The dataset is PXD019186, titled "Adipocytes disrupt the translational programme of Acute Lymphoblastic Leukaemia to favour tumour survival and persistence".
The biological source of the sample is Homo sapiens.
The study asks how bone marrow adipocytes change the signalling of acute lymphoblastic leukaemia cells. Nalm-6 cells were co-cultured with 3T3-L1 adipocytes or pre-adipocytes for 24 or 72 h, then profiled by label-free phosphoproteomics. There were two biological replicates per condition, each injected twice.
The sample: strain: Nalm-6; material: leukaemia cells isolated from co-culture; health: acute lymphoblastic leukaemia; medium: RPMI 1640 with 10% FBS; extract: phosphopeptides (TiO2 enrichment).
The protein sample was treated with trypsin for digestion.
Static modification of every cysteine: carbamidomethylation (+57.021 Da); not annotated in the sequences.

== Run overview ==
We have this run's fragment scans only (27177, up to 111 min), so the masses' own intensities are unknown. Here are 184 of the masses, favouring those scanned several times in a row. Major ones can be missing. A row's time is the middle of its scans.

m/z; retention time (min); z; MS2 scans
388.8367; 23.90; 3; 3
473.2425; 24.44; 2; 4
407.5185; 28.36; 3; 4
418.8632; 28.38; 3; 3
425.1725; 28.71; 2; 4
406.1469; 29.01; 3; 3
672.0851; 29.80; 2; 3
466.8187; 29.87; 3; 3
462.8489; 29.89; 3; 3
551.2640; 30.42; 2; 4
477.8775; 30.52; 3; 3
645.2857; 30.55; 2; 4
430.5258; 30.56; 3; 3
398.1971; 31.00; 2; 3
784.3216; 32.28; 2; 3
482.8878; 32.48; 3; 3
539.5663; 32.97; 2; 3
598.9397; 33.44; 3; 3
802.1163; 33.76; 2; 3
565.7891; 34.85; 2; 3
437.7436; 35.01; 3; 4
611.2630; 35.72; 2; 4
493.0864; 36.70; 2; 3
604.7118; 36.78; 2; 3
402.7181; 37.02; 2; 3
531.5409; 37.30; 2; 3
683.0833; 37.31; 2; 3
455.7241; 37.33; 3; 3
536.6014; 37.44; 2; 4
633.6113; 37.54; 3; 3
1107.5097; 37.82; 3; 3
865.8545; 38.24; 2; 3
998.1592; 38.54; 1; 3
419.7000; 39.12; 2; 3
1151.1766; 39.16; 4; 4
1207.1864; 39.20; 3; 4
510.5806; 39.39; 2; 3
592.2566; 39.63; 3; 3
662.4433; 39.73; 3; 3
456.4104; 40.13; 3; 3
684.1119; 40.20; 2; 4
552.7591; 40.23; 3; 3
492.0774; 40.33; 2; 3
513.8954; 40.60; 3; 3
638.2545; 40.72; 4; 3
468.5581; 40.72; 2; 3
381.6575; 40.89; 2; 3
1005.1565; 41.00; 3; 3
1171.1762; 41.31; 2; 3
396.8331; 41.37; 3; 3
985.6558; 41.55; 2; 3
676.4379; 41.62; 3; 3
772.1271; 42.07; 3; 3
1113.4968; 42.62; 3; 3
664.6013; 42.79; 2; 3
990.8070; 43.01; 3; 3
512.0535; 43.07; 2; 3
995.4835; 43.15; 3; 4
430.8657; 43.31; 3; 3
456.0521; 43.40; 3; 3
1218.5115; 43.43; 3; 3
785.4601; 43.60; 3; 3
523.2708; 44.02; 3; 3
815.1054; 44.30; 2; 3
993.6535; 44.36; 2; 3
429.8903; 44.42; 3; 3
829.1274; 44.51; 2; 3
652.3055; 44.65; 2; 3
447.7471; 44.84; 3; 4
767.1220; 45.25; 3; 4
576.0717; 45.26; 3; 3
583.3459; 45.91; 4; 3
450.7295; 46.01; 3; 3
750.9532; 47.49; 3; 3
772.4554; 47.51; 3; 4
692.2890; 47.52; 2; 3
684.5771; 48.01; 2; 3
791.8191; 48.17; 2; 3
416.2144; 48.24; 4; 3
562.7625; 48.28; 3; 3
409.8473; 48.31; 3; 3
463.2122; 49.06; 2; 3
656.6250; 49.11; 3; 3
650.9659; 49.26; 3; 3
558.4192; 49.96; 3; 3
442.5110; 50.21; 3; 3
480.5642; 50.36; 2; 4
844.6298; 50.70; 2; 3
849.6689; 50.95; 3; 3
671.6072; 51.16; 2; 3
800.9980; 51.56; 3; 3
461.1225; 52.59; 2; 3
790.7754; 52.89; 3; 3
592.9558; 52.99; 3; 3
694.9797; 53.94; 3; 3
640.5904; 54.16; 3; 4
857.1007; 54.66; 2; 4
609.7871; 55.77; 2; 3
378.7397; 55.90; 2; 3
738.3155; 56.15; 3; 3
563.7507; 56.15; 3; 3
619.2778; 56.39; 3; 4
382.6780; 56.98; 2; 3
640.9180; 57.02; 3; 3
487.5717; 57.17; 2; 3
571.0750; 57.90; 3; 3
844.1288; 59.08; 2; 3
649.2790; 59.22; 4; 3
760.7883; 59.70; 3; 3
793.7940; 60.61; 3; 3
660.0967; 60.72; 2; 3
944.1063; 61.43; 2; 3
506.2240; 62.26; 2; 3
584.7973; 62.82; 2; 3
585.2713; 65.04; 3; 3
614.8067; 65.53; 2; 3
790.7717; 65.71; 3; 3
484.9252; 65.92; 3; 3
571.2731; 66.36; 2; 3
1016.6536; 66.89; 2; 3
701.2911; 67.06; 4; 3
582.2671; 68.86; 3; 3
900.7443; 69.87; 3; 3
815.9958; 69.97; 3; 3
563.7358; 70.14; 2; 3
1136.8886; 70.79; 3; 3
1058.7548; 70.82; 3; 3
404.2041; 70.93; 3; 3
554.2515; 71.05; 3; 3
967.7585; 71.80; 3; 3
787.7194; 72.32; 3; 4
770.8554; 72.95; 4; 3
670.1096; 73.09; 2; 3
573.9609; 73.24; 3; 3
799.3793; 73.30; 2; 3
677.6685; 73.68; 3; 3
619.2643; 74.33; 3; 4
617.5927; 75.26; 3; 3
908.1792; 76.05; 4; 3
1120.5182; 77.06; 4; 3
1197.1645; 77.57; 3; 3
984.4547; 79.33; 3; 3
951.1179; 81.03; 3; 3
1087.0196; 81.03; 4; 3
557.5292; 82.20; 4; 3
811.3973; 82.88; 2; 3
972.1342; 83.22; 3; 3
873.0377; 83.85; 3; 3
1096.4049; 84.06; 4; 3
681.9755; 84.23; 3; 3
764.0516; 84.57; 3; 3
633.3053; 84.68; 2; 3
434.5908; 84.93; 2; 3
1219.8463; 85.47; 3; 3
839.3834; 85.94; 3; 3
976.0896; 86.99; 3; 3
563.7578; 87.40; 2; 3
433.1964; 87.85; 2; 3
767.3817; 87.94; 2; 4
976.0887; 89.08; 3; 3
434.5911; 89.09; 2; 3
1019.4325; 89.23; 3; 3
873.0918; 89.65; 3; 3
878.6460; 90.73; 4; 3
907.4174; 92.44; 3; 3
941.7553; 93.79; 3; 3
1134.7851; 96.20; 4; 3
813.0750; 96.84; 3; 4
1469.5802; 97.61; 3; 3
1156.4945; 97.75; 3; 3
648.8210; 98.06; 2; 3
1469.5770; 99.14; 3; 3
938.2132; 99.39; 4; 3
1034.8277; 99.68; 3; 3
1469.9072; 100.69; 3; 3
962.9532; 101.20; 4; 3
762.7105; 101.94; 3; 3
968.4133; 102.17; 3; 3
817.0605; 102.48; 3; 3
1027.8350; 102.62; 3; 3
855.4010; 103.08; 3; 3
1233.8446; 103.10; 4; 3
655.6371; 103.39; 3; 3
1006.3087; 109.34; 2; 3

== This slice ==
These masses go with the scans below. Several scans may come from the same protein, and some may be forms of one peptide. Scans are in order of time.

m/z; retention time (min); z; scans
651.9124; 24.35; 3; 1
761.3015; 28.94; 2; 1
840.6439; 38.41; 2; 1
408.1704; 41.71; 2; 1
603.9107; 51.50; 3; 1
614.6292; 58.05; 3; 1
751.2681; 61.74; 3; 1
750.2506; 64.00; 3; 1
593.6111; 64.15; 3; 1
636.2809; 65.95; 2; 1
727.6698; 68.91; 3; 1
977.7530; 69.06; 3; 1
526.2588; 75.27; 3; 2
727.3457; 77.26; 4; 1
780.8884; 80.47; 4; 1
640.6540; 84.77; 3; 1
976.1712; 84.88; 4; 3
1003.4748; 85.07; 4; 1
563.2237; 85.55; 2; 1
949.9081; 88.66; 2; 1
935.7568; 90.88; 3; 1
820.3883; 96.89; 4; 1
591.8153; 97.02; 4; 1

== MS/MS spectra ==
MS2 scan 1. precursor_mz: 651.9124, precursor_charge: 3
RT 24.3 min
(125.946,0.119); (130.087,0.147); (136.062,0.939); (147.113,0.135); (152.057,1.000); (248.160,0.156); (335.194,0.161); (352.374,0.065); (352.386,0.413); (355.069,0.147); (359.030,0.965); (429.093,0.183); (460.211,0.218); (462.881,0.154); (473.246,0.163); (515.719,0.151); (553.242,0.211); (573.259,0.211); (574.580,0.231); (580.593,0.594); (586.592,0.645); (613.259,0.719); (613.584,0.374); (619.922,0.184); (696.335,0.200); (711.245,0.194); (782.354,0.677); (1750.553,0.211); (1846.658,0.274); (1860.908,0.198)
Annotation:
y1 +K 147.113
y2 +T 248.160
y3 +S 335.194
y8 782.354
y9++ +H 460.211
y11++ +PE 573.259
y1-NH3 130.087
b7-H3PO4 711.245
Sequence: RGSS[Phospho]SSS[Phospho]PEHSASSDSTK
Match probability: 15%
Not ruled out: RGS[Phospho]SSSS[Phospho]PEHSASSDSTK - 15%; RGSSS[Phospho]SS[Phospho]PEHSASSDSTK - 15%; RGSSSS[Phospho]S[Phospho]PEHSASSDSTK - 15%
Localization is not certain.
Protein: Ubiquitin carboxyl-terminal hydrolase 36 (USP36, Q9P275), if the peptide is right

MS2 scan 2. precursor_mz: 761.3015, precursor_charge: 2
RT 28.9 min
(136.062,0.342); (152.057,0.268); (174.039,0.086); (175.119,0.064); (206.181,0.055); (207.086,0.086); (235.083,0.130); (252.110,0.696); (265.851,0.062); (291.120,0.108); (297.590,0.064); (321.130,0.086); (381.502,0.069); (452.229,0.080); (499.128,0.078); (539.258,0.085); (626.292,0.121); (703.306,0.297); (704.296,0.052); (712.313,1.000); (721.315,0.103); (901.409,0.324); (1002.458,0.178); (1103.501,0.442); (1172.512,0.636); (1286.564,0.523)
Annotation:
y1 +R 175.119
y4 +GGY 452.229
y5 +S 539.258
y6 +S 626.292
y9 +SST 901.409
y10 +T 1002.458
y11 +T 1103.501
b2 +HN 252.110
y12-H3PO4 1172.512
y13-H3PO4 1286.564
b2-NH3 235.083
b3-H3PO4 321.130
precursor-H3PO4++ 712.313
Sequence: HNS[Phospho]TTSSTSSGGYR
Match probability: 95%
Protein: Abl interactor 1 (ABI1, Q8IZP0)

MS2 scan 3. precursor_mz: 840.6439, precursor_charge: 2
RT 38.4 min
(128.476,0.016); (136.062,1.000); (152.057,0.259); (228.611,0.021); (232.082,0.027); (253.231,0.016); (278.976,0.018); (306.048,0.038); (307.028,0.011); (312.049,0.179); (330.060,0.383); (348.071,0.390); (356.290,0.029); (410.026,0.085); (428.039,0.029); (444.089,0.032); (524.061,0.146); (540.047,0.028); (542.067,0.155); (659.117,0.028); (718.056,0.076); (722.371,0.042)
Annotation: nothing assigned
Sequence: no confident match

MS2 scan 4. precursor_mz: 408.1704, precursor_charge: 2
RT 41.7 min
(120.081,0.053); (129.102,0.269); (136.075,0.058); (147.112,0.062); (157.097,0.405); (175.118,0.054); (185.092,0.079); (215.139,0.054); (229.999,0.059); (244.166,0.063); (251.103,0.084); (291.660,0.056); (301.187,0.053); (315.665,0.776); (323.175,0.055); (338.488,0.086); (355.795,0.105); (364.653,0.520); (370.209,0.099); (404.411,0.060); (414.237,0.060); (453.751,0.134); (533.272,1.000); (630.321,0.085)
Annotation:
y1 +K 147.112
y2 +P 244.166
y3 +G 301.187
y6++ +PYS[Phospho] 364.653
b2 +SP 185.092
y1-H2O 129.102
y4-H3PO4 370.209
y5-H3PO4 533.272
y6-H3PO4 630.321
y6-H3PO4++ 315.665
a2 157.097
imm(Y) 136.075
Sequence: SPYS[Phospho]GPK
Match probability: 98%
Protein: RNA-binding protein 39 (RBM39, Q14498)

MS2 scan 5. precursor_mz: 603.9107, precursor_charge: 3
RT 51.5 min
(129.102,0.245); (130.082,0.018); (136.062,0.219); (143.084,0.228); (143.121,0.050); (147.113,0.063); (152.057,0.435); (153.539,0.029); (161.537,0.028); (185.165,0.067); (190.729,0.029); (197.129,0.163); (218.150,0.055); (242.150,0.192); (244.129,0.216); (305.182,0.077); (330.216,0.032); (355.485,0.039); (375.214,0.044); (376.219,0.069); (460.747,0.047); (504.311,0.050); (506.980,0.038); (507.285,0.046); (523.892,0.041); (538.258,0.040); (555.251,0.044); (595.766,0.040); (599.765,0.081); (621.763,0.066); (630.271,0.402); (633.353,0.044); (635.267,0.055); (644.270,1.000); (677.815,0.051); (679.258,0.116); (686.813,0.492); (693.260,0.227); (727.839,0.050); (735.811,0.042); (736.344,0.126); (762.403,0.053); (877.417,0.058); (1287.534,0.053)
Annotation:
y1 +K 147.113
y2 +A 218.150
y3 +S 305.182
y4 +A 376.219
y5 +K 504.311
y6 +E 633.353
y7 +E 762.403
y8 +D 877.417
b2 +AA 143.084
b3 +V 242.150
y1-H2O 129.102
y10-H3PO4++ 538.258
y11-H3PO4++ 595.766
y12-H3PO4++ 679.258
y13-H3PO4++ 735.811
Sequence: AAVLS[Phospho]DS[Phospho]EDEEKASAK
Match probability: 99%
Protein: Protein IWS1 homolog (IWS1, Q96ST2)

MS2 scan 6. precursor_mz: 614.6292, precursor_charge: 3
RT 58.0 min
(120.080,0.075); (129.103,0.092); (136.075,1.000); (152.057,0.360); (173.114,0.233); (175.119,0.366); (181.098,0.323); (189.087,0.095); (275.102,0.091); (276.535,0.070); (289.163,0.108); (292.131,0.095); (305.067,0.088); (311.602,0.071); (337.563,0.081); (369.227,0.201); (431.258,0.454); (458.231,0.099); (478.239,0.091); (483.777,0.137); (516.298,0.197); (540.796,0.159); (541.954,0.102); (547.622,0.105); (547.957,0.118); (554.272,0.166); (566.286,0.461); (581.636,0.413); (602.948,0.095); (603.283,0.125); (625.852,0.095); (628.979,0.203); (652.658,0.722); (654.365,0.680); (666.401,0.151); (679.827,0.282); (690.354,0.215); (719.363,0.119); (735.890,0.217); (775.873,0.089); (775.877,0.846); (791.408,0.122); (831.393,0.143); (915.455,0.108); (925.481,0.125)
Annotation:
y1 +R 175.119
y3 +PP 369.227
y6 +PVT 666.401
y9++ +SGR 483.777
y10++ +N 540.796
y12++ +GL 625.852
y13++ +G 654.365
y14++ +Y[Phospho] 775.877
b2 +YQ 292.131
y8-H2O++ 431.258
y15-NH3++ 831.393
b2-NH3 275.102
imm(Y) 136.075
Sequence: YQY[Phospho]GGLNSGRPVTPPR
Match probability: 99%
Protein: Serine/threonine-protein phosphatase PP1-beta catalytic subunit (PPP1CB, P62140)

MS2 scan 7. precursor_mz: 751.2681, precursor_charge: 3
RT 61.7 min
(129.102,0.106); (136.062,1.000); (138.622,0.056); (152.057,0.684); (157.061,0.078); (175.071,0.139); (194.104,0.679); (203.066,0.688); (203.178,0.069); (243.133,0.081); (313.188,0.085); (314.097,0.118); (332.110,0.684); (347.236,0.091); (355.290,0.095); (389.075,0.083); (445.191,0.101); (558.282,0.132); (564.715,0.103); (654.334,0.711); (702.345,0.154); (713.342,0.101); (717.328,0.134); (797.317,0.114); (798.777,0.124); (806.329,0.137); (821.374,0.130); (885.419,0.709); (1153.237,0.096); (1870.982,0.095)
Annotation:
y8 821.374
b2 +SD 203.066
b3 +E 332.110
b4 +L 445.191
b5 +L 558.282
y1-H2O 129.102
y15-H3PO4++ 798.777
b3-H2O 314.097
a2 175.071
Sequence: SDELLGS[Phospho]DDS[Phospho]HDGESESNAK
Match probability: 50%
Not ruled out: SDELLGSDDSHDGES[Phospho]ES[Phospho]NAK - 15%; SDELLGSDDS[Phospho]HDGES[Phospho]ESNAK - 5%; SDELLGSDDS[Phospho]HDGESES[Phospho]NAK - 5%
Localization is not certain.
Protein: Breast cancer type 1 susceptibility protein (BRCA1, P38398), if the peptide is right

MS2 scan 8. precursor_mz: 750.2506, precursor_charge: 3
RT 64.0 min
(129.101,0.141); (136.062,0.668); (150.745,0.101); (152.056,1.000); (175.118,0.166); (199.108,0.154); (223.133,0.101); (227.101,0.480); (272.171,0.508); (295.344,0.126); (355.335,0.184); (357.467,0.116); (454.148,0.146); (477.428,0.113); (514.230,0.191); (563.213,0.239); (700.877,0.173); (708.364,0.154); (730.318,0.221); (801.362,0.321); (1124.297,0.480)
Annotation:
y1 +R 175.118
y2 +P 272.171
y9++ 563.213
b10 1124.297
y6-H3PO4 730.318
y7-H3PO4 801.362
y9-H3PO4++ 514.230
b4-H3PO4 454.148
Sequence: HSCS[Phospho]PMGDGDPEAMEES[Phospho]PR
Match probability: 70%
Not ruled out: HS[Phospho]CSPMGDGDPEAMEES[Phospho]PR - 20%
Localization is not certain.
Protein: Ubiquitin carboxyl-terminal hydrolase 36 (USP36, Q9P275)

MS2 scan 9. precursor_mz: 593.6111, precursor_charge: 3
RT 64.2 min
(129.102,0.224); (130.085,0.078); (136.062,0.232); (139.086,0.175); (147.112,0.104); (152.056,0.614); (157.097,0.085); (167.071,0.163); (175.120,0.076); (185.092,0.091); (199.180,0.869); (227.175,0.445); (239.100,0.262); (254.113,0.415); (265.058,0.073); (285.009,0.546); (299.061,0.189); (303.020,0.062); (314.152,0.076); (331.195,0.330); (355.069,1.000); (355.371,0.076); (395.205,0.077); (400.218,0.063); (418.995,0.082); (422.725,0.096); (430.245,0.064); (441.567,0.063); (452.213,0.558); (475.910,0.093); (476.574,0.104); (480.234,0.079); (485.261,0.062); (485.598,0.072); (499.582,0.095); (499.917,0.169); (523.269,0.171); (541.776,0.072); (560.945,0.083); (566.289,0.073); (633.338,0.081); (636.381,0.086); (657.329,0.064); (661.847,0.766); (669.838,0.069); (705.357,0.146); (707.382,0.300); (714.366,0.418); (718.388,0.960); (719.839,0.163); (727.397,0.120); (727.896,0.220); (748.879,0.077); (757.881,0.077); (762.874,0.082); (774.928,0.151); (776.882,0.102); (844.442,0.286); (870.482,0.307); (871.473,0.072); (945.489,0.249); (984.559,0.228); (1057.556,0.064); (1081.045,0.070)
Annotation:
y1 +R 175.120
y3 +GY 395.205
y4 +Q 523.269
y6 +LA 707.382
y7 +H 844.442
y7++ 422.725
y8 +T 945.489
y9++ +H 541.776
y12++ +PFT 714.366
y12+++ 476.574
b2 +SP 185.092
y11-NH3++ 657.329
y12-H2O++ 705.357
y13-H3PO4++ 748.879
b3-H3PO4 254.113
a2 157.097
precursor-H3PO4+++ 560.945
Sequence: SPS[Phospho]PFTHTHLAQGYR
Match probability: 50%
Not ruled out: S[Phospho]PSPFTHTHLAQGYR - 40%
Localization is not certain.
Protein: Breast cancer type 1 susceptibility protein (BRCA1, P38398)

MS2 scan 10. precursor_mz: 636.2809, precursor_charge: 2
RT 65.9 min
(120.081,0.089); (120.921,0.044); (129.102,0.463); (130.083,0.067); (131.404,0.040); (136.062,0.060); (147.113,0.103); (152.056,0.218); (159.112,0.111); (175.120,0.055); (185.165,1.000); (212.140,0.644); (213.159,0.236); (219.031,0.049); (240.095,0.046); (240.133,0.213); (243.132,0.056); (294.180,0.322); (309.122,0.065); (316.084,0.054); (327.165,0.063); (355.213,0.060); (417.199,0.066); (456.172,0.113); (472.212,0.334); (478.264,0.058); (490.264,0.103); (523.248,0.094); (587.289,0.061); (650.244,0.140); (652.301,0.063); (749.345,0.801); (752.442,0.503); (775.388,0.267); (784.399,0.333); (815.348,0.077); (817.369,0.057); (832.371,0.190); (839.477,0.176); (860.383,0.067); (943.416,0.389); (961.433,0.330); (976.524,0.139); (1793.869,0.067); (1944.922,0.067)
Annotation:
y1 +K 147.113
y2 +F 294.180
y4 +ND 523.248
y6 +PE 749.345
b2 +VI 213.159
y1-H2O 129.102
a2 185.165
precursor-H3PO4++ 587.289
internal-PEND 456.172
imm(F) 120.081
Sequence: VIET[Phospho]PENDFK
Match probability: 98%
Protein: Nuclear speckle splicing regulatory protein 1 (NSRP1, Q9H0G5)

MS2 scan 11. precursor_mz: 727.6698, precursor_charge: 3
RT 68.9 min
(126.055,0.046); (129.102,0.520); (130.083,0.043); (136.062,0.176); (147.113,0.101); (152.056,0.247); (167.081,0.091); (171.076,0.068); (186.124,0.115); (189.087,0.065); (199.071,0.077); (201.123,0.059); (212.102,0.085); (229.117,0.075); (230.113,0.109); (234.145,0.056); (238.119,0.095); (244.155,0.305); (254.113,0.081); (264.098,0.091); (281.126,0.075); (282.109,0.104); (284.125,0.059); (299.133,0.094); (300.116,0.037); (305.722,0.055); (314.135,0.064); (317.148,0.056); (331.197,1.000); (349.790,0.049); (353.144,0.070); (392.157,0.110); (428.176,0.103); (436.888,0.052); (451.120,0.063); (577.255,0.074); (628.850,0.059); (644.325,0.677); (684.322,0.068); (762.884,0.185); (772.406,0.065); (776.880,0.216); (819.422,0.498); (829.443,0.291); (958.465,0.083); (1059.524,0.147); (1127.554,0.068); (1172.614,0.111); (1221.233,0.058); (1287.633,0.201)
Annotation:
y1 +K 147.113
y2 +S 234.145
y3 +P 331.197
y6 +PTD 644.325
y7 +K 772.406
y8 +G 829.443
y9 +E 958.465
y10 +T 1059.524
y11 +L 1172.614
y12 +D 1287.633
y1-H2O 129.102
y15-H3PO4++ 762.884
y16-H3PO4++ 819.422
b2-H2O 199.071
b3-H2O 300.116
b4-H2O 428.176
a2 189.087
internal-GK 186.124
internal-DL-CO 201.123
internal-TQ-H2O 212.102
internal-DL 229.117
internal-TQ 230.113
internal-PAD 284.125
internal-STQ-H2O 299.133
internal-PTD 314.135
internal-STQ 317.148
internal-S[Phospho]PAD 451.120
Sequence: ESTQLS[Phospho]PADLTEGKPTDPSK
Match probability: 99%
Protein: RNA cytosine C(5)-methyltransferase NSUN2 (NSUN2, Q08J23)

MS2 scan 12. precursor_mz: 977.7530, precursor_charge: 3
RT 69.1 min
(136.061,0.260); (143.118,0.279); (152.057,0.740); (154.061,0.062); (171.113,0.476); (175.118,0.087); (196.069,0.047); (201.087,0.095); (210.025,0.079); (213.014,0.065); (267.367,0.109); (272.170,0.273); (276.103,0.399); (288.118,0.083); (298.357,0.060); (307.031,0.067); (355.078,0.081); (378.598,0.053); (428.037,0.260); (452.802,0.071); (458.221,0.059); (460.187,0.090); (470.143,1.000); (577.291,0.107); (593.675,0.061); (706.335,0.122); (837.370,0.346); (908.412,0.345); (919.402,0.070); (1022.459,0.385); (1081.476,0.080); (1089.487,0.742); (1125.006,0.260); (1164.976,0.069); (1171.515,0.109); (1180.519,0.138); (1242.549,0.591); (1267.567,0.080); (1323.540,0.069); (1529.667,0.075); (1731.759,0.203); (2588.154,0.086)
Annotation:
y1 +R 175.118
y5 577.291
y6 +E 706.335
y7 +M 837.370
y8 +A 908.412
y9 +N 1022.459
y11 +GY 1242.549
y14 +DTA 1529.667
y16 +TT 1731.759
b2 +VA 171.113
b5 +ESA 458.221
y21-NH3++ 1081.476
y22-NH3++ 1164.976
y25-H3PO4++ 1267.567
a2 143.118
internal-AES 288.118
Sequence: VAESAQS[Phospho]PAAAHTTDTAGYNAMEESVSR
Match probability: 85%
Protein: Breast cancer type 1 susceptibility protein (BRCA1, P38398)

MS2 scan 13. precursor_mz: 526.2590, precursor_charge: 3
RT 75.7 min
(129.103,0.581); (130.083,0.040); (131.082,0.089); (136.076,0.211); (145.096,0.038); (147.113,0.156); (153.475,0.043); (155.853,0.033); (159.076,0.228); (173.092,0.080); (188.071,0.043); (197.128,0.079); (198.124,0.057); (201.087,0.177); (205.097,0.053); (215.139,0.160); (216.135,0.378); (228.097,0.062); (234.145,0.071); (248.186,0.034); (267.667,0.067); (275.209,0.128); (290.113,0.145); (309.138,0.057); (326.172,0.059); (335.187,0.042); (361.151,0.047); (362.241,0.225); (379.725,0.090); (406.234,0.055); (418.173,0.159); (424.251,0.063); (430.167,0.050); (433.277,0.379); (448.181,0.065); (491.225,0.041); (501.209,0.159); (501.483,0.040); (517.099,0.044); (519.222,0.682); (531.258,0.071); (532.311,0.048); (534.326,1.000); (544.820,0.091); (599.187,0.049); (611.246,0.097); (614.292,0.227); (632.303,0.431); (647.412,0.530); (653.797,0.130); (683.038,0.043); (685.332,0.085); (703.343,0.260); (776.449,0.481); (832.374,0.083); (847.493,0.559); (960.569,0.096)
Annotation:
y1 +K 147.113
y2 +S 234.145
y3 +T 335.187
y4 +A 406.234
y8 776.449
y9 +A 847.493
y9++ 424.251
y1-H2O 129.103
y2-H2O 216.135
y8-H2O++ 379.725
b6-H3PO4 632.303
b7-H3PO4 703.343
imm(Y) 136.076
Sequence: T[Phospho]NGITYASVALATSK
Match probability: 85%
Not ruled out: TNGIT[Phospho]YASVALATSK - 5%
Localization is not certain.
Protein: Copper-transporting ATPase 2 (ATP7B, P35670)

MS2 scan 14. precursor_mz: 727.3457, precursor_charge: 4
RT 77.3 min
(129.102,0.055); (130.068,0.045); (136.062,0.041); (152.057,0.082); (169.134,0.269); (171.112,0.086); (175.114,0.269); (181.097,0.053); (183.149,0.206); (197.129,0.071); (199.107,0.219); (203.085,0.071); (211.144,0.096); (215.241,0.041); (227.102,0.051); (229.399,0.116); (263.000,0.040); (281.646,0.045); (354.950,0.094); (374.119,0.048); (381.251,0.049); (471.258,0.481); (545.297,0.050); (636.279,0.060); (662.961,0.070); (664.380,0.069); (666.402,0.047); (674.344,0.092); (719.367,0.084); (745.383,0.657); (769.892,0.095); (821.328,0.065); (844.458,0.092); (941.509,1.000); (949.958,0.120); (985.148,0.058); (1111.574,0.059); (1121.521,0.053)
Annotation:
y4 545.297
y5 +E 674.344
y6 +A 745.383
y7 +V 844.458
y8 +P 941.509
y8++ 471.258
b2 +MA 203.085
y10-H2O 1111.574
internal-PV-CO 169.134
internal-VA 171.112
internal-PT-H2O 181.097
internal-PI-CO 183.149
internal-PV 197.129
internal-PT 199.107
internal-PI 211.144
Sequence: MAPTPIPTRS[Phospho]PSDSSTASTPVAEQIER
Match probability: 15%
Not ruled out: MAPT[Phospho]PIPTRSPSDSSTASTPVAEQIER - 10%; MAPTPIPTRSPSDSSTAST[Phospho]PVAEQIER - 10%; MAPTPIPTRSPSDSSTAS[Phospho]TPVAEQIER - 5%
Localization is not certain.
Protein: Drebrin (DBN1, Q16643), if the peptide is right

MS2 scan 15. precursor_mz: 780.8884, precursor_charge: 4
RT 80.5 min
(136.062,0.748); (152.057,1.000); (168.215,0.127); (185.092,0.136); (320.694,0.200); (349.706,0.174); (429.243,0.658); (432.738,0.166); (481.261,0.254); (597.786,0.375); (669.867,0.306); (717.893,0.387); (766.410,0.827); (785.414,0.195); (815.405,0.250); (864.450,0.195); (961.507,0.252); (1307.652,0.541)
Annotation:
y8 864.450
y8++ 432.738
y9 +P 961.507
y9++ 481.261
y15++ 815.405
b10++ 597.786
b11 +L 1307.652
y14-H3PO4++ 717.893
y15-H3PO4++ 766.410
internal-PS 185.092
Sequence: VKEVHDELEDLPSPPPPLS[Phospho]PPPTTSPHK
Match probability: 60%
Protein: Gephyrin (GPHN, Q9NQX3), if the peptide is right

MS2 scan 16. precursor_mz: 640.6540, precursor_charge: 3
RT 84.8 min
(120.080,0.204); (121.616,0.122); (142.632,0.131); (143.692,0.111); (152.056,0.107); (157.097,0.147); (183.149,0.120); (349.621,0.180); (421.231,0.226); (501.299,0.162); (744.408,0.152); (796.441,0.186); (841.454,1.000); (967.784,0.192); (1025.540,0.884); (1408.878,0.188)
Annotation:
y5 501.299
y7 +GW 744.408
y8 +P 841.454
y8++ 421.231
y10 +PS 1025.540
y3-H2O++ 157.097
b8-H3PO4 796.441
Sequence: LKS[Phospho]PSMAVPSPGWVASPK selected as M+1
Match probability: 50%
Not ruled out: LKSPS[Phospho]MAVPSPGWVASPK selected as M+1 - 10%
Localization is not certain.
Protein: B-cell CLL/lymphoma 9-like protein (BCL9L, Q86UU0), if the peptide is right

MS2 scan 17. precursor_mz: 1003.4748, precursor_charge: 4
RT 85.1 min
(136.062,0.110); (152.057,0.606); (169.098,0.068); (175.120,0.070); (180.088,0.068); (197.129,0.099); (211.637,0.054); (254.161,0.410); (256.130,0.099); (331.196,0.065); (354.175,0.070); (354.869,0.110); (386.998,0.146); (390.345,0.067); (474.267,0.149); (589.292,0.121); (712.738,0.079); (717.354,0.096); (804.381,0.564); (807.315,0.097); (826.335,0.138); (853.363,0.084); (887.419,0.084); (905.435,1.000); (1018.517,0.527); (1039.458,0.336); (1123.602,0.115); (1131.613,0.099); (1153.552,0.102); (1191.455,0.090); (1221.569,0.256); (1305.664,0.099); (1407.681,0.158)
Annotation:
y1 +R 175.120
y4 +AVE 474.267
y5 +D 589.292
y6 +Q 717.354
y7 +S 804.381
y8 +T 905.435
y9 +I 1018.517
y10 +L 1131.613
y12 +SS 1305.664
y22++ 1153.552
b2 +RP 254.161
b9 1039.458
b13 1407.681
y8-H2O 887.419
b11-H2O 1221.569
internal-PA 169.098
internal-PV 197.129
internal-SPA 256.130
Sequence: RPSFSST[Phospho]PVISPAPNSTPANSNTNSNSSLITSQDAVER
Match probability: 40%
Not ruled out: RPSFSS[Phospho]TPVISPAPNSTPANSNTNSNSSLITSQDAVER - 15%; RPS[Phospho]FSSTPVISPAPNSTPANSNTNSNSSLITSQDAVER - 15%; RPSFS[Phospho]STPVISPAPNSTPANSNTNSNSSLITSQDAVER - 15%
Localization is not certain.
Protein: Protein strawberry notch homolog 1 (SBNO1, A3KN83)

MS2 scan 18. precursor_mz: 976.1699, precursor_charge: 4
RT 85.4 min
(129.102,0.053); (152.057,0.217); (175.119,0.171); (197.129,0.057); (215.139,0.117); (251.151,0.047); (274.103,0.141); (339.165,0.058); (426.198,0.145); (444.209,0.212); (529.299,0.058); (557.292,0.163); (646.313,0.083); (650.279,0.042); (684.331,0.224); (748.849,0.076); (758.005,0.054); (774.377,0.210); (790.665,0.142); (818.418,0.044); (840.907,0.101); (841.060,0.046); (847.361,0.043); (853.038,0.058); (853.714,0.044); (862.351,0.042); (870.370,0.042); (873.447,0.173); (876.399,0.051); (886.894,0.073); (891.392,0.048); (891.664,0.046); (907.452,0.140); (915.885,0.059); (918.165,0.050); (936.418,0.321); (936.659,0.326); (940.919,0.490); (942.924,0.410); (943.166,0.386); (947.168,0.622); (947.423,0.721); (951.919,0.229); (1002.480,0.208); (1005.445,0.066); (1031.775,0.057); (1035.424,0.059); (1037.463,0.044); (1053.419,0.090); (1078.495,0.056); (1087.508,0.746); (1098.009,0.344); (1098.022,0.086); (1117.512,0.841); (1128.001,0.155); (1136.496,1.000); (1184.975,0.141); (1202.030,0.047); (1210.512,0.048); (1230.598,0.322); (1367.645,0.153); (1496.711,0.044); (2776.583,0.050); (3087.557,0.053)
Annotation:
y1 +R 175.119
y5 646.313
y6 +Q 774.377
y7 +V 873.447
y8 +E 1002.480
y9 +D 1117.512
y10 +I 1230.598
y11 +H 1367.645
y11++ 684.331
y12 +E 1496.711
y12++ 748.849
y14++ +AI 840.907
y18++ 1098.009
b4 444.209
b10 1053.419
b3-H2O 339.165
b4-H2O 426.198
b10-H2O 1035.424
a2 215.139
Sequence: ELNSNHDGADETS[Phospho]EKEQQEAIEHIDEVQNEIDR
Match probability: 55%
Not ruled out: ELNSNHDGADET[Phospho]SEKEQQEAIEHIDEVQNEIDR - 30%
Localization is not certain.
Protein: a variant or close relative of Protein SET (SET, Q01105)

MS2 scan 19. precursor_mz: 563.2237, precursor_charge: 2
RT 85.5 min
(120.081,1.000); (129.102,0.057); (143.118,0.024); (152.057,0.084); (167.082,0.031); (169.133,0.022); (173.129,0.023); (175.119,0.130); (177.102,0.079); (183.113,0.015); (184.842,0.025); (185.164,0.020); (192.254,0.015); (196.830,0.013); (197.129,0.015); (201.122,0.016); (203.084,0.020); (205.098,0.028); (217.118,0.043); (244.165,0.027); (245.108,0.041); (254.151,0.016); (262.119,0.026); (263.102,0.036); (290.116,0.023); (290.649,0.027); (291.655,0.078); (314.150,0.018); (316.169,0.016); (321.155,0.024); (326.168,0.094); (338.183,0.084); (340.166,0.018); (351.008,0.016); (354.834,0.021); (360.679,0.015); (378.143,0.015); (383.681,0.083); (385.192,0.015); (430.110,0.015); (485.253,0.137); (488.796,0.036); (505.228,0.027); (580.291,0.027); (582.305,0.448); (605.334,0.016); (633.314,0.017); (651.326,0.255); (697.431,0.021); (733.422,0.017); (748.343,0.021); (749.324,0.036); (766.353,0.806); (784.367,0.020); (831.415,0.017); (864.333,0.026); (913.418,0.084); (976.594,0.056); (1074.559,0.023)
Annotation:
y1 +R 175.119
y2 +Y 338.183
y3 +F 485.253
y4 +P 582.305
y4++ 291.655
y6 +DS[Phospho] 864.333
b3 +GGF 262.119
y2-NH3 321.155
y5-H3PO4 651.326
y5-H3PO4++ 326.168
y6-H3PO4 766.353
y6-H3PO4++ 383.681
y7-H3PO4 913.418
internal-GF-CO 177.102
internal-GF 205.098
internal-FD 263.102
imm(F) 120.081
Sequence: GGFDS[Phospho]PFYR
Match probability: 99%
Protein: Hamartin (TSC1, Q92574)

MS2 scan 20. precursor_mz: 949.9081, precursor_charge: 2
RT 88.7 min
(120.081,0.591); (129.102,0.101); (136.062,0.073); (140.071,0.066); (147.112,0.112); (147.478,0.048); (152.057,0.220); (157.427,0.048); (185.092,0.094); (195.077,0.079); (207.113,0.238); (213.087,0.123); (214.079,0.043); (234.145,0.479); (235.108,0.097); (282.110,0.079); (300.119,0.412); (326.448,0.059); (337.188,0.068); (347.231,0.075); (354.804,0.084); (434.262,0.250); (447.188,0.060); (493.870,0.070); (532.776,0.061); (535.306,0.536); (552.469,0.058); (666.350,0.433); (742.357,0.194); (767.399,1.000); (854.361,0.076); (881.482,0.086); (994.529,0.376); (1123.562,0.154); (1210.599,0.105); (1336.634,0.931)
Annotation:
y1 +K 147.112
y2 +S 234.145
y3 +L 347.231
y4 +S 434.262
y5 +T 535.306
y6 +M 666.350
y7 +T 767.399
y9 +NI 994.529
y10 +E 1123.562
y11 +S 1210.599
y1-H2O 129.102
y13-H3PO4 1336.634
y14-H3PO4++ 742.357
b2-H2O 213.087
b3-H2O 300.119
b4-H2O 447.188
internal-SF-CO 207.113
internal-SF 235.108
imm(F) 120.081
Sequence: ETSFGS[Phospho]SENITMTSLSK
Match probability: 95%
Protein: Synergin gamma (SYNRG, Q9UMZ2)

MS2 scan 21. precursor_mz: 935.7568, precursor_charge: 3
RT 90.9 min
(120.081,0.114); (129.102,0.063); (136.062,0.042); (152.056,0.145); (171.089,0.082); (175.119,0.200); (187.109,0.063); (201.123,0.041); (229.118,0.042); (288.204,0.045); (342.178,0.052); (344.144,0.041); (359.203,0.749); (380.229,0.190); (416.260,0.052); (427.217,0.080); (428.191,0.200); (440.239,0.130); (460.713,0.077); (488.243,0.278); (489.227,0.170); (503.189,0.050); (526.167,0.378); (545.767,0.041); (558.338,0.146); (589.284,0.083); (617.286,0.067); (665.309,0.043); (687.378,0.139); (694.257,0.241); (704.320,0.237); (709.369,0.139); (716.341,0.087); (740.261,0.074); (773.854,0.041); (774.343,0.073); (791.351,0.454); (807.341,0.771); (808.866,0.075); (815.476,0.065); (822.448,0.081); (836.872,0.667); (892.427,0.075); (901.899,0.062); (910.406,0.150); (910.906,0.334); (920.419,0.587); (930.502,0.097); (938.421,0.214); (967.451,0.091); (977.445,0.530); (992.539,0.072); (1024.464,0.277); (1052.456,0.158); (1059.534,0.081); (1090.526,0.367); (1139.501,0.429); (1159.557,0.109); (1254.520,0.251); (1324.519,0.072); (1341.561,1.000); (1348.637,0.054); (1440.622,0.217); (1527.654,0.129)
Annotation:
y1 +R 175.119
y3 +PS 359.203
y4 +E 488.243
y5 +E 617.286
y6 +S 704.320
y7 +S 791.351
y8 +F 938.421
y9 +N 1052.456
y10 +S 1139.501
y11 +D 1254.520
y12 +S 1341.561
y13 +V 1440.622
y14 +S 1527.654
b4 526.167
b6 +PA 694.257
b7 +L 807.341
b8 +I 920.419
b8++ 460.713
b9 +G 977.445
b9++ 489.227
b10 +L 1090.526
b10++ 545.767
b11++ +S 589.284
y3-NH3 342.178
y12-NH3 1324.519
b4-H3PO4 428.191
b7-H3PO4 709.369
b8-H3PO4 822.448
b9-H3PO4++ 440.239
b11-H2O 1159.557
a8 892.427
internal-SV 187.109
internal-LS 201.123
imm(F) 120.081
Sequence: RS[Phospho]SDPALIGLSTSVSDSNFSSEEPSR
Match probability: 55%
Not ruled out: RSS[Phospho]DPALIGLSTSVSDSNFSSEEPSR - 45%
Localization is not certain.
Protein: Partitioning defective 3 homolog (PARD3, Q8TEW0)

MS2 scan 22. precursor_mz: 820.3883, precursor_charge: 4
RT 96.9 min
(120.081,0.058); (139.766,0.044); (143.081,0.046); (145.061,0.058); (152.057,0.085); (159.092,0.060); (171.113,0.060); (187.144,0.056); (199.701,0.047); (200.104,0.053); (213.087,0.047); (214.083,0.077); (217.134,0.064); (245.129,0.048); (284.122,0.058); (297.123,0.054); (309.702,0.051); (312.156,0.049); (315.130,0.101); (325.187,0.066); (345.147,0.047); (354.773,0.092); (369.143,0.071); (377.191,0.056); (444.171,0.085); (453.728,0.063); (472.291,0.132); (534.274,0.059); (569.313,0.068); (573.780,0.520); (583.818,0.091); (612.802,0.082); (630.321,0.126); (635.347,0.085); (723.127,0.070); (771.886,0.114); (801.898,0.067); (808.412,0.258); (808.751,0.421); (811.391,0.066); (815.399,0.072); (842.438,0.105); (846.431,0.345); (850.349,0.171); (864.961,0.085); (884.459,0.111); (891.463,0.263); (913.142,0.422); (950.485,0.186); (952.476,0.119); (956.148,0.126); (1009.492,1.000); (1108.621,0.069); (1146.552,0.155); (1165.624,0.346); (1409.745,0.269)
Annotation:
y4 472.291
y5 +Y 635.347
y7 +MW 952.476
y8 +G 1009.492
y9 +H 1146.552
y9++ 573.780
y10++ +L 630.321
y13++ +PAD 771.886
y14++ +S 815.399
y21+++ 808.412
y22+++ +N 846.431
y24+++ +SL 913.142
y25+++ +E 956.148
b2 +SG 145.061
b3-H3PO4 214.083
b4-H3PO4 315.130
b5-H3PO4 444.171
internal-PAD 284.122
internal-LNP 325.187
imm(W) 159.092
y21+++ isotope 808.751
Sequence: SGS[Phospho]TESLNPRPQTTISPADLHGMWYPTVR
Match probability: 35%
Not ruled out: SGSTES[Phospho]LNPRPQTTISPADLHGMWYPTVR - 20%; SGST[Phospho]ESLNPRPQTTISPADLHGMWYPTVR - 10%; SGSTESLNPRPQT[Phospho]TISPADLHGMWYPTVR - 10%
Localization is not certain.
Protein: Conserved oligomeric Golgi complex subunit 3 (COG3, Q96JB2), if the peptide is right

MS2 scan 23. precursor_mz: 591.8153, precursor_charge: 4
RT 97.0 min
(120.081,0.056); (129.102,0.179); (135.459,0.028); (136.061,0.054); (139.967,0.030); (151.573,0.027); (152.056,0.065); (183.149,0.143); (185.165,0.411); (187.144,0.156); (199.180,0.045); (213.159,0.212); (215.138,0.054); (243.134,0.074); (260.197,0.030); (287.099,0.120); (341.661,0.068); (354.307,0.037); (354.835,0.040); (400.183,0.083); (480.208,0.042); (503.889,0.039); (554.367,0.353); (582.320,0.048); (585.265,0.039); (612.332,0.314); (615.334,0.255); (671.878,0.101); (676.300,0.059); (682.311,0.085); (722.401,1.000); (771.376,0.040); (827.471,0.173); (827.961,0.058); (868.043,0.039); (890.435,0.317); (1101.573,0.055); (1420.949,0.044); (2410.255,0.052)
Annotation: nothing assigned
Sequence: no peptide assigned

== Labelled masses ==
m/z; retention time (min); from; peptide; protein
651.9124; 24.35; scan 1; RGSS[Phospho]SSS[Phospho]PEHSASSDSTK (only a guess); USP36, if the peptide is right
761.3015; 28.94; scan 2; HNS[Phospho]TTSSTSSGGYR; ABI1
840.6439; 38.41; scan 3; not assigned; -
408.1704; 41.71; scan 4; SPYS[Phospho]GPK; RBM39
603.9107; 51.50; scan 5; AAVLS[Phospho]DS[Phospho]EDEEKASAK; IWS1
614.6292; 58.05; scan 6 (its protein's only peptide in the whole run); YQY[Phospho]GGLNSGRPVTPPR; PPP1CB (rests on one peptide)
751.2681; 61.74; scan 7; SDELLGS[Phospho]DDS[Phospho]HDGESESNAK (uncertain); BRCA1, if the peptide is right
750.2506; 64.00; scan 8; HSCS[Phospho]PMGDGDPEAMEES[Phospho]PR (site uncertain); USP36
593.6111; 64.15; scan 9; SPS[Phospho]PFTHTHLAQGYR (site uncertain); BRCA1
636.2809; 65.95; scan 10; VIET[Phospho]PENDFK; NSRP1
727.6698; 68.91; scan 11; ESTQLS[Phospho]PADLTEGKPTDPSK; NSUN2
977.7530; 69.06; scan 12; VAESAQS[Phospho]PAAAHTTDTAGYNAMEESVSR; BRCA1
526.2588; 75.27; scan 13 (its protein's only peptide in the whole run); T[Phospho]NGITYASVALATSK (site uncertain); ATP7B (rests on one peptide)
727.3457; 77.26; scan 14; MAPTPIPTRS[Phospho]PSDSSTASTPVAEQIER (only a guess); DBN1, if the peptide is right
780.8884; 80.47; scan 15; VKEVHDELEDLPSPPPPLS[Phospho]PPPTTSPHK (uncertain); GPHN, if the peptide is right
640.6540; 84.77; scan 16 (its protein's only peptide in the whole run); LKS[Phospho]PSMAVPSPGWVASPK selected as M+1 (only a guess); BCL9L, if the peptide is right (rests on one peptide)
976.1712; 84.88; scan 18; ELNSNHDGADETS[Phospho]EKEQQEAIEHIDEVQNEIDR (site uncertain); a variant or close relative of SET
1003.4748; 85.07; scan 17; RPSFSST[Phospho]PVISPAPNSTPANSNTNSNSSLITSQDAVER (site uncertain); SBNO1
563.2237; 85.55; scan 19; GGFDS[Phospho]PFYR; TSC1
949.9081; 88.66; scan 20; ETSFGS[Phospho]SENITMTSLSK; SYNRG
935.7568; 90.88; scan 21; RS[Phospho]SDPALIGLSTSVSDSNFSSEEPSR (site uncertain); PARD3
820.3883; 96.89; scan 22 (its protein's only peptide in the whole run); SGS[Phospho]TESLNPRPQTTISPADLHGMWYPTVR (only a guess); COG3, if the peptide is right (rests on one peptide)
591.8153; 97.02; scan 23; not assigned; -

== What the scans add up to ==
- Scans 9 and 12: 2 peptides of Breast cancer type 1 susceptibility protein (BRCA1, P38398). These scans cover residues 1189-1203 and 1607-1634 of its 1863 residues. Scan 7 may belong here too.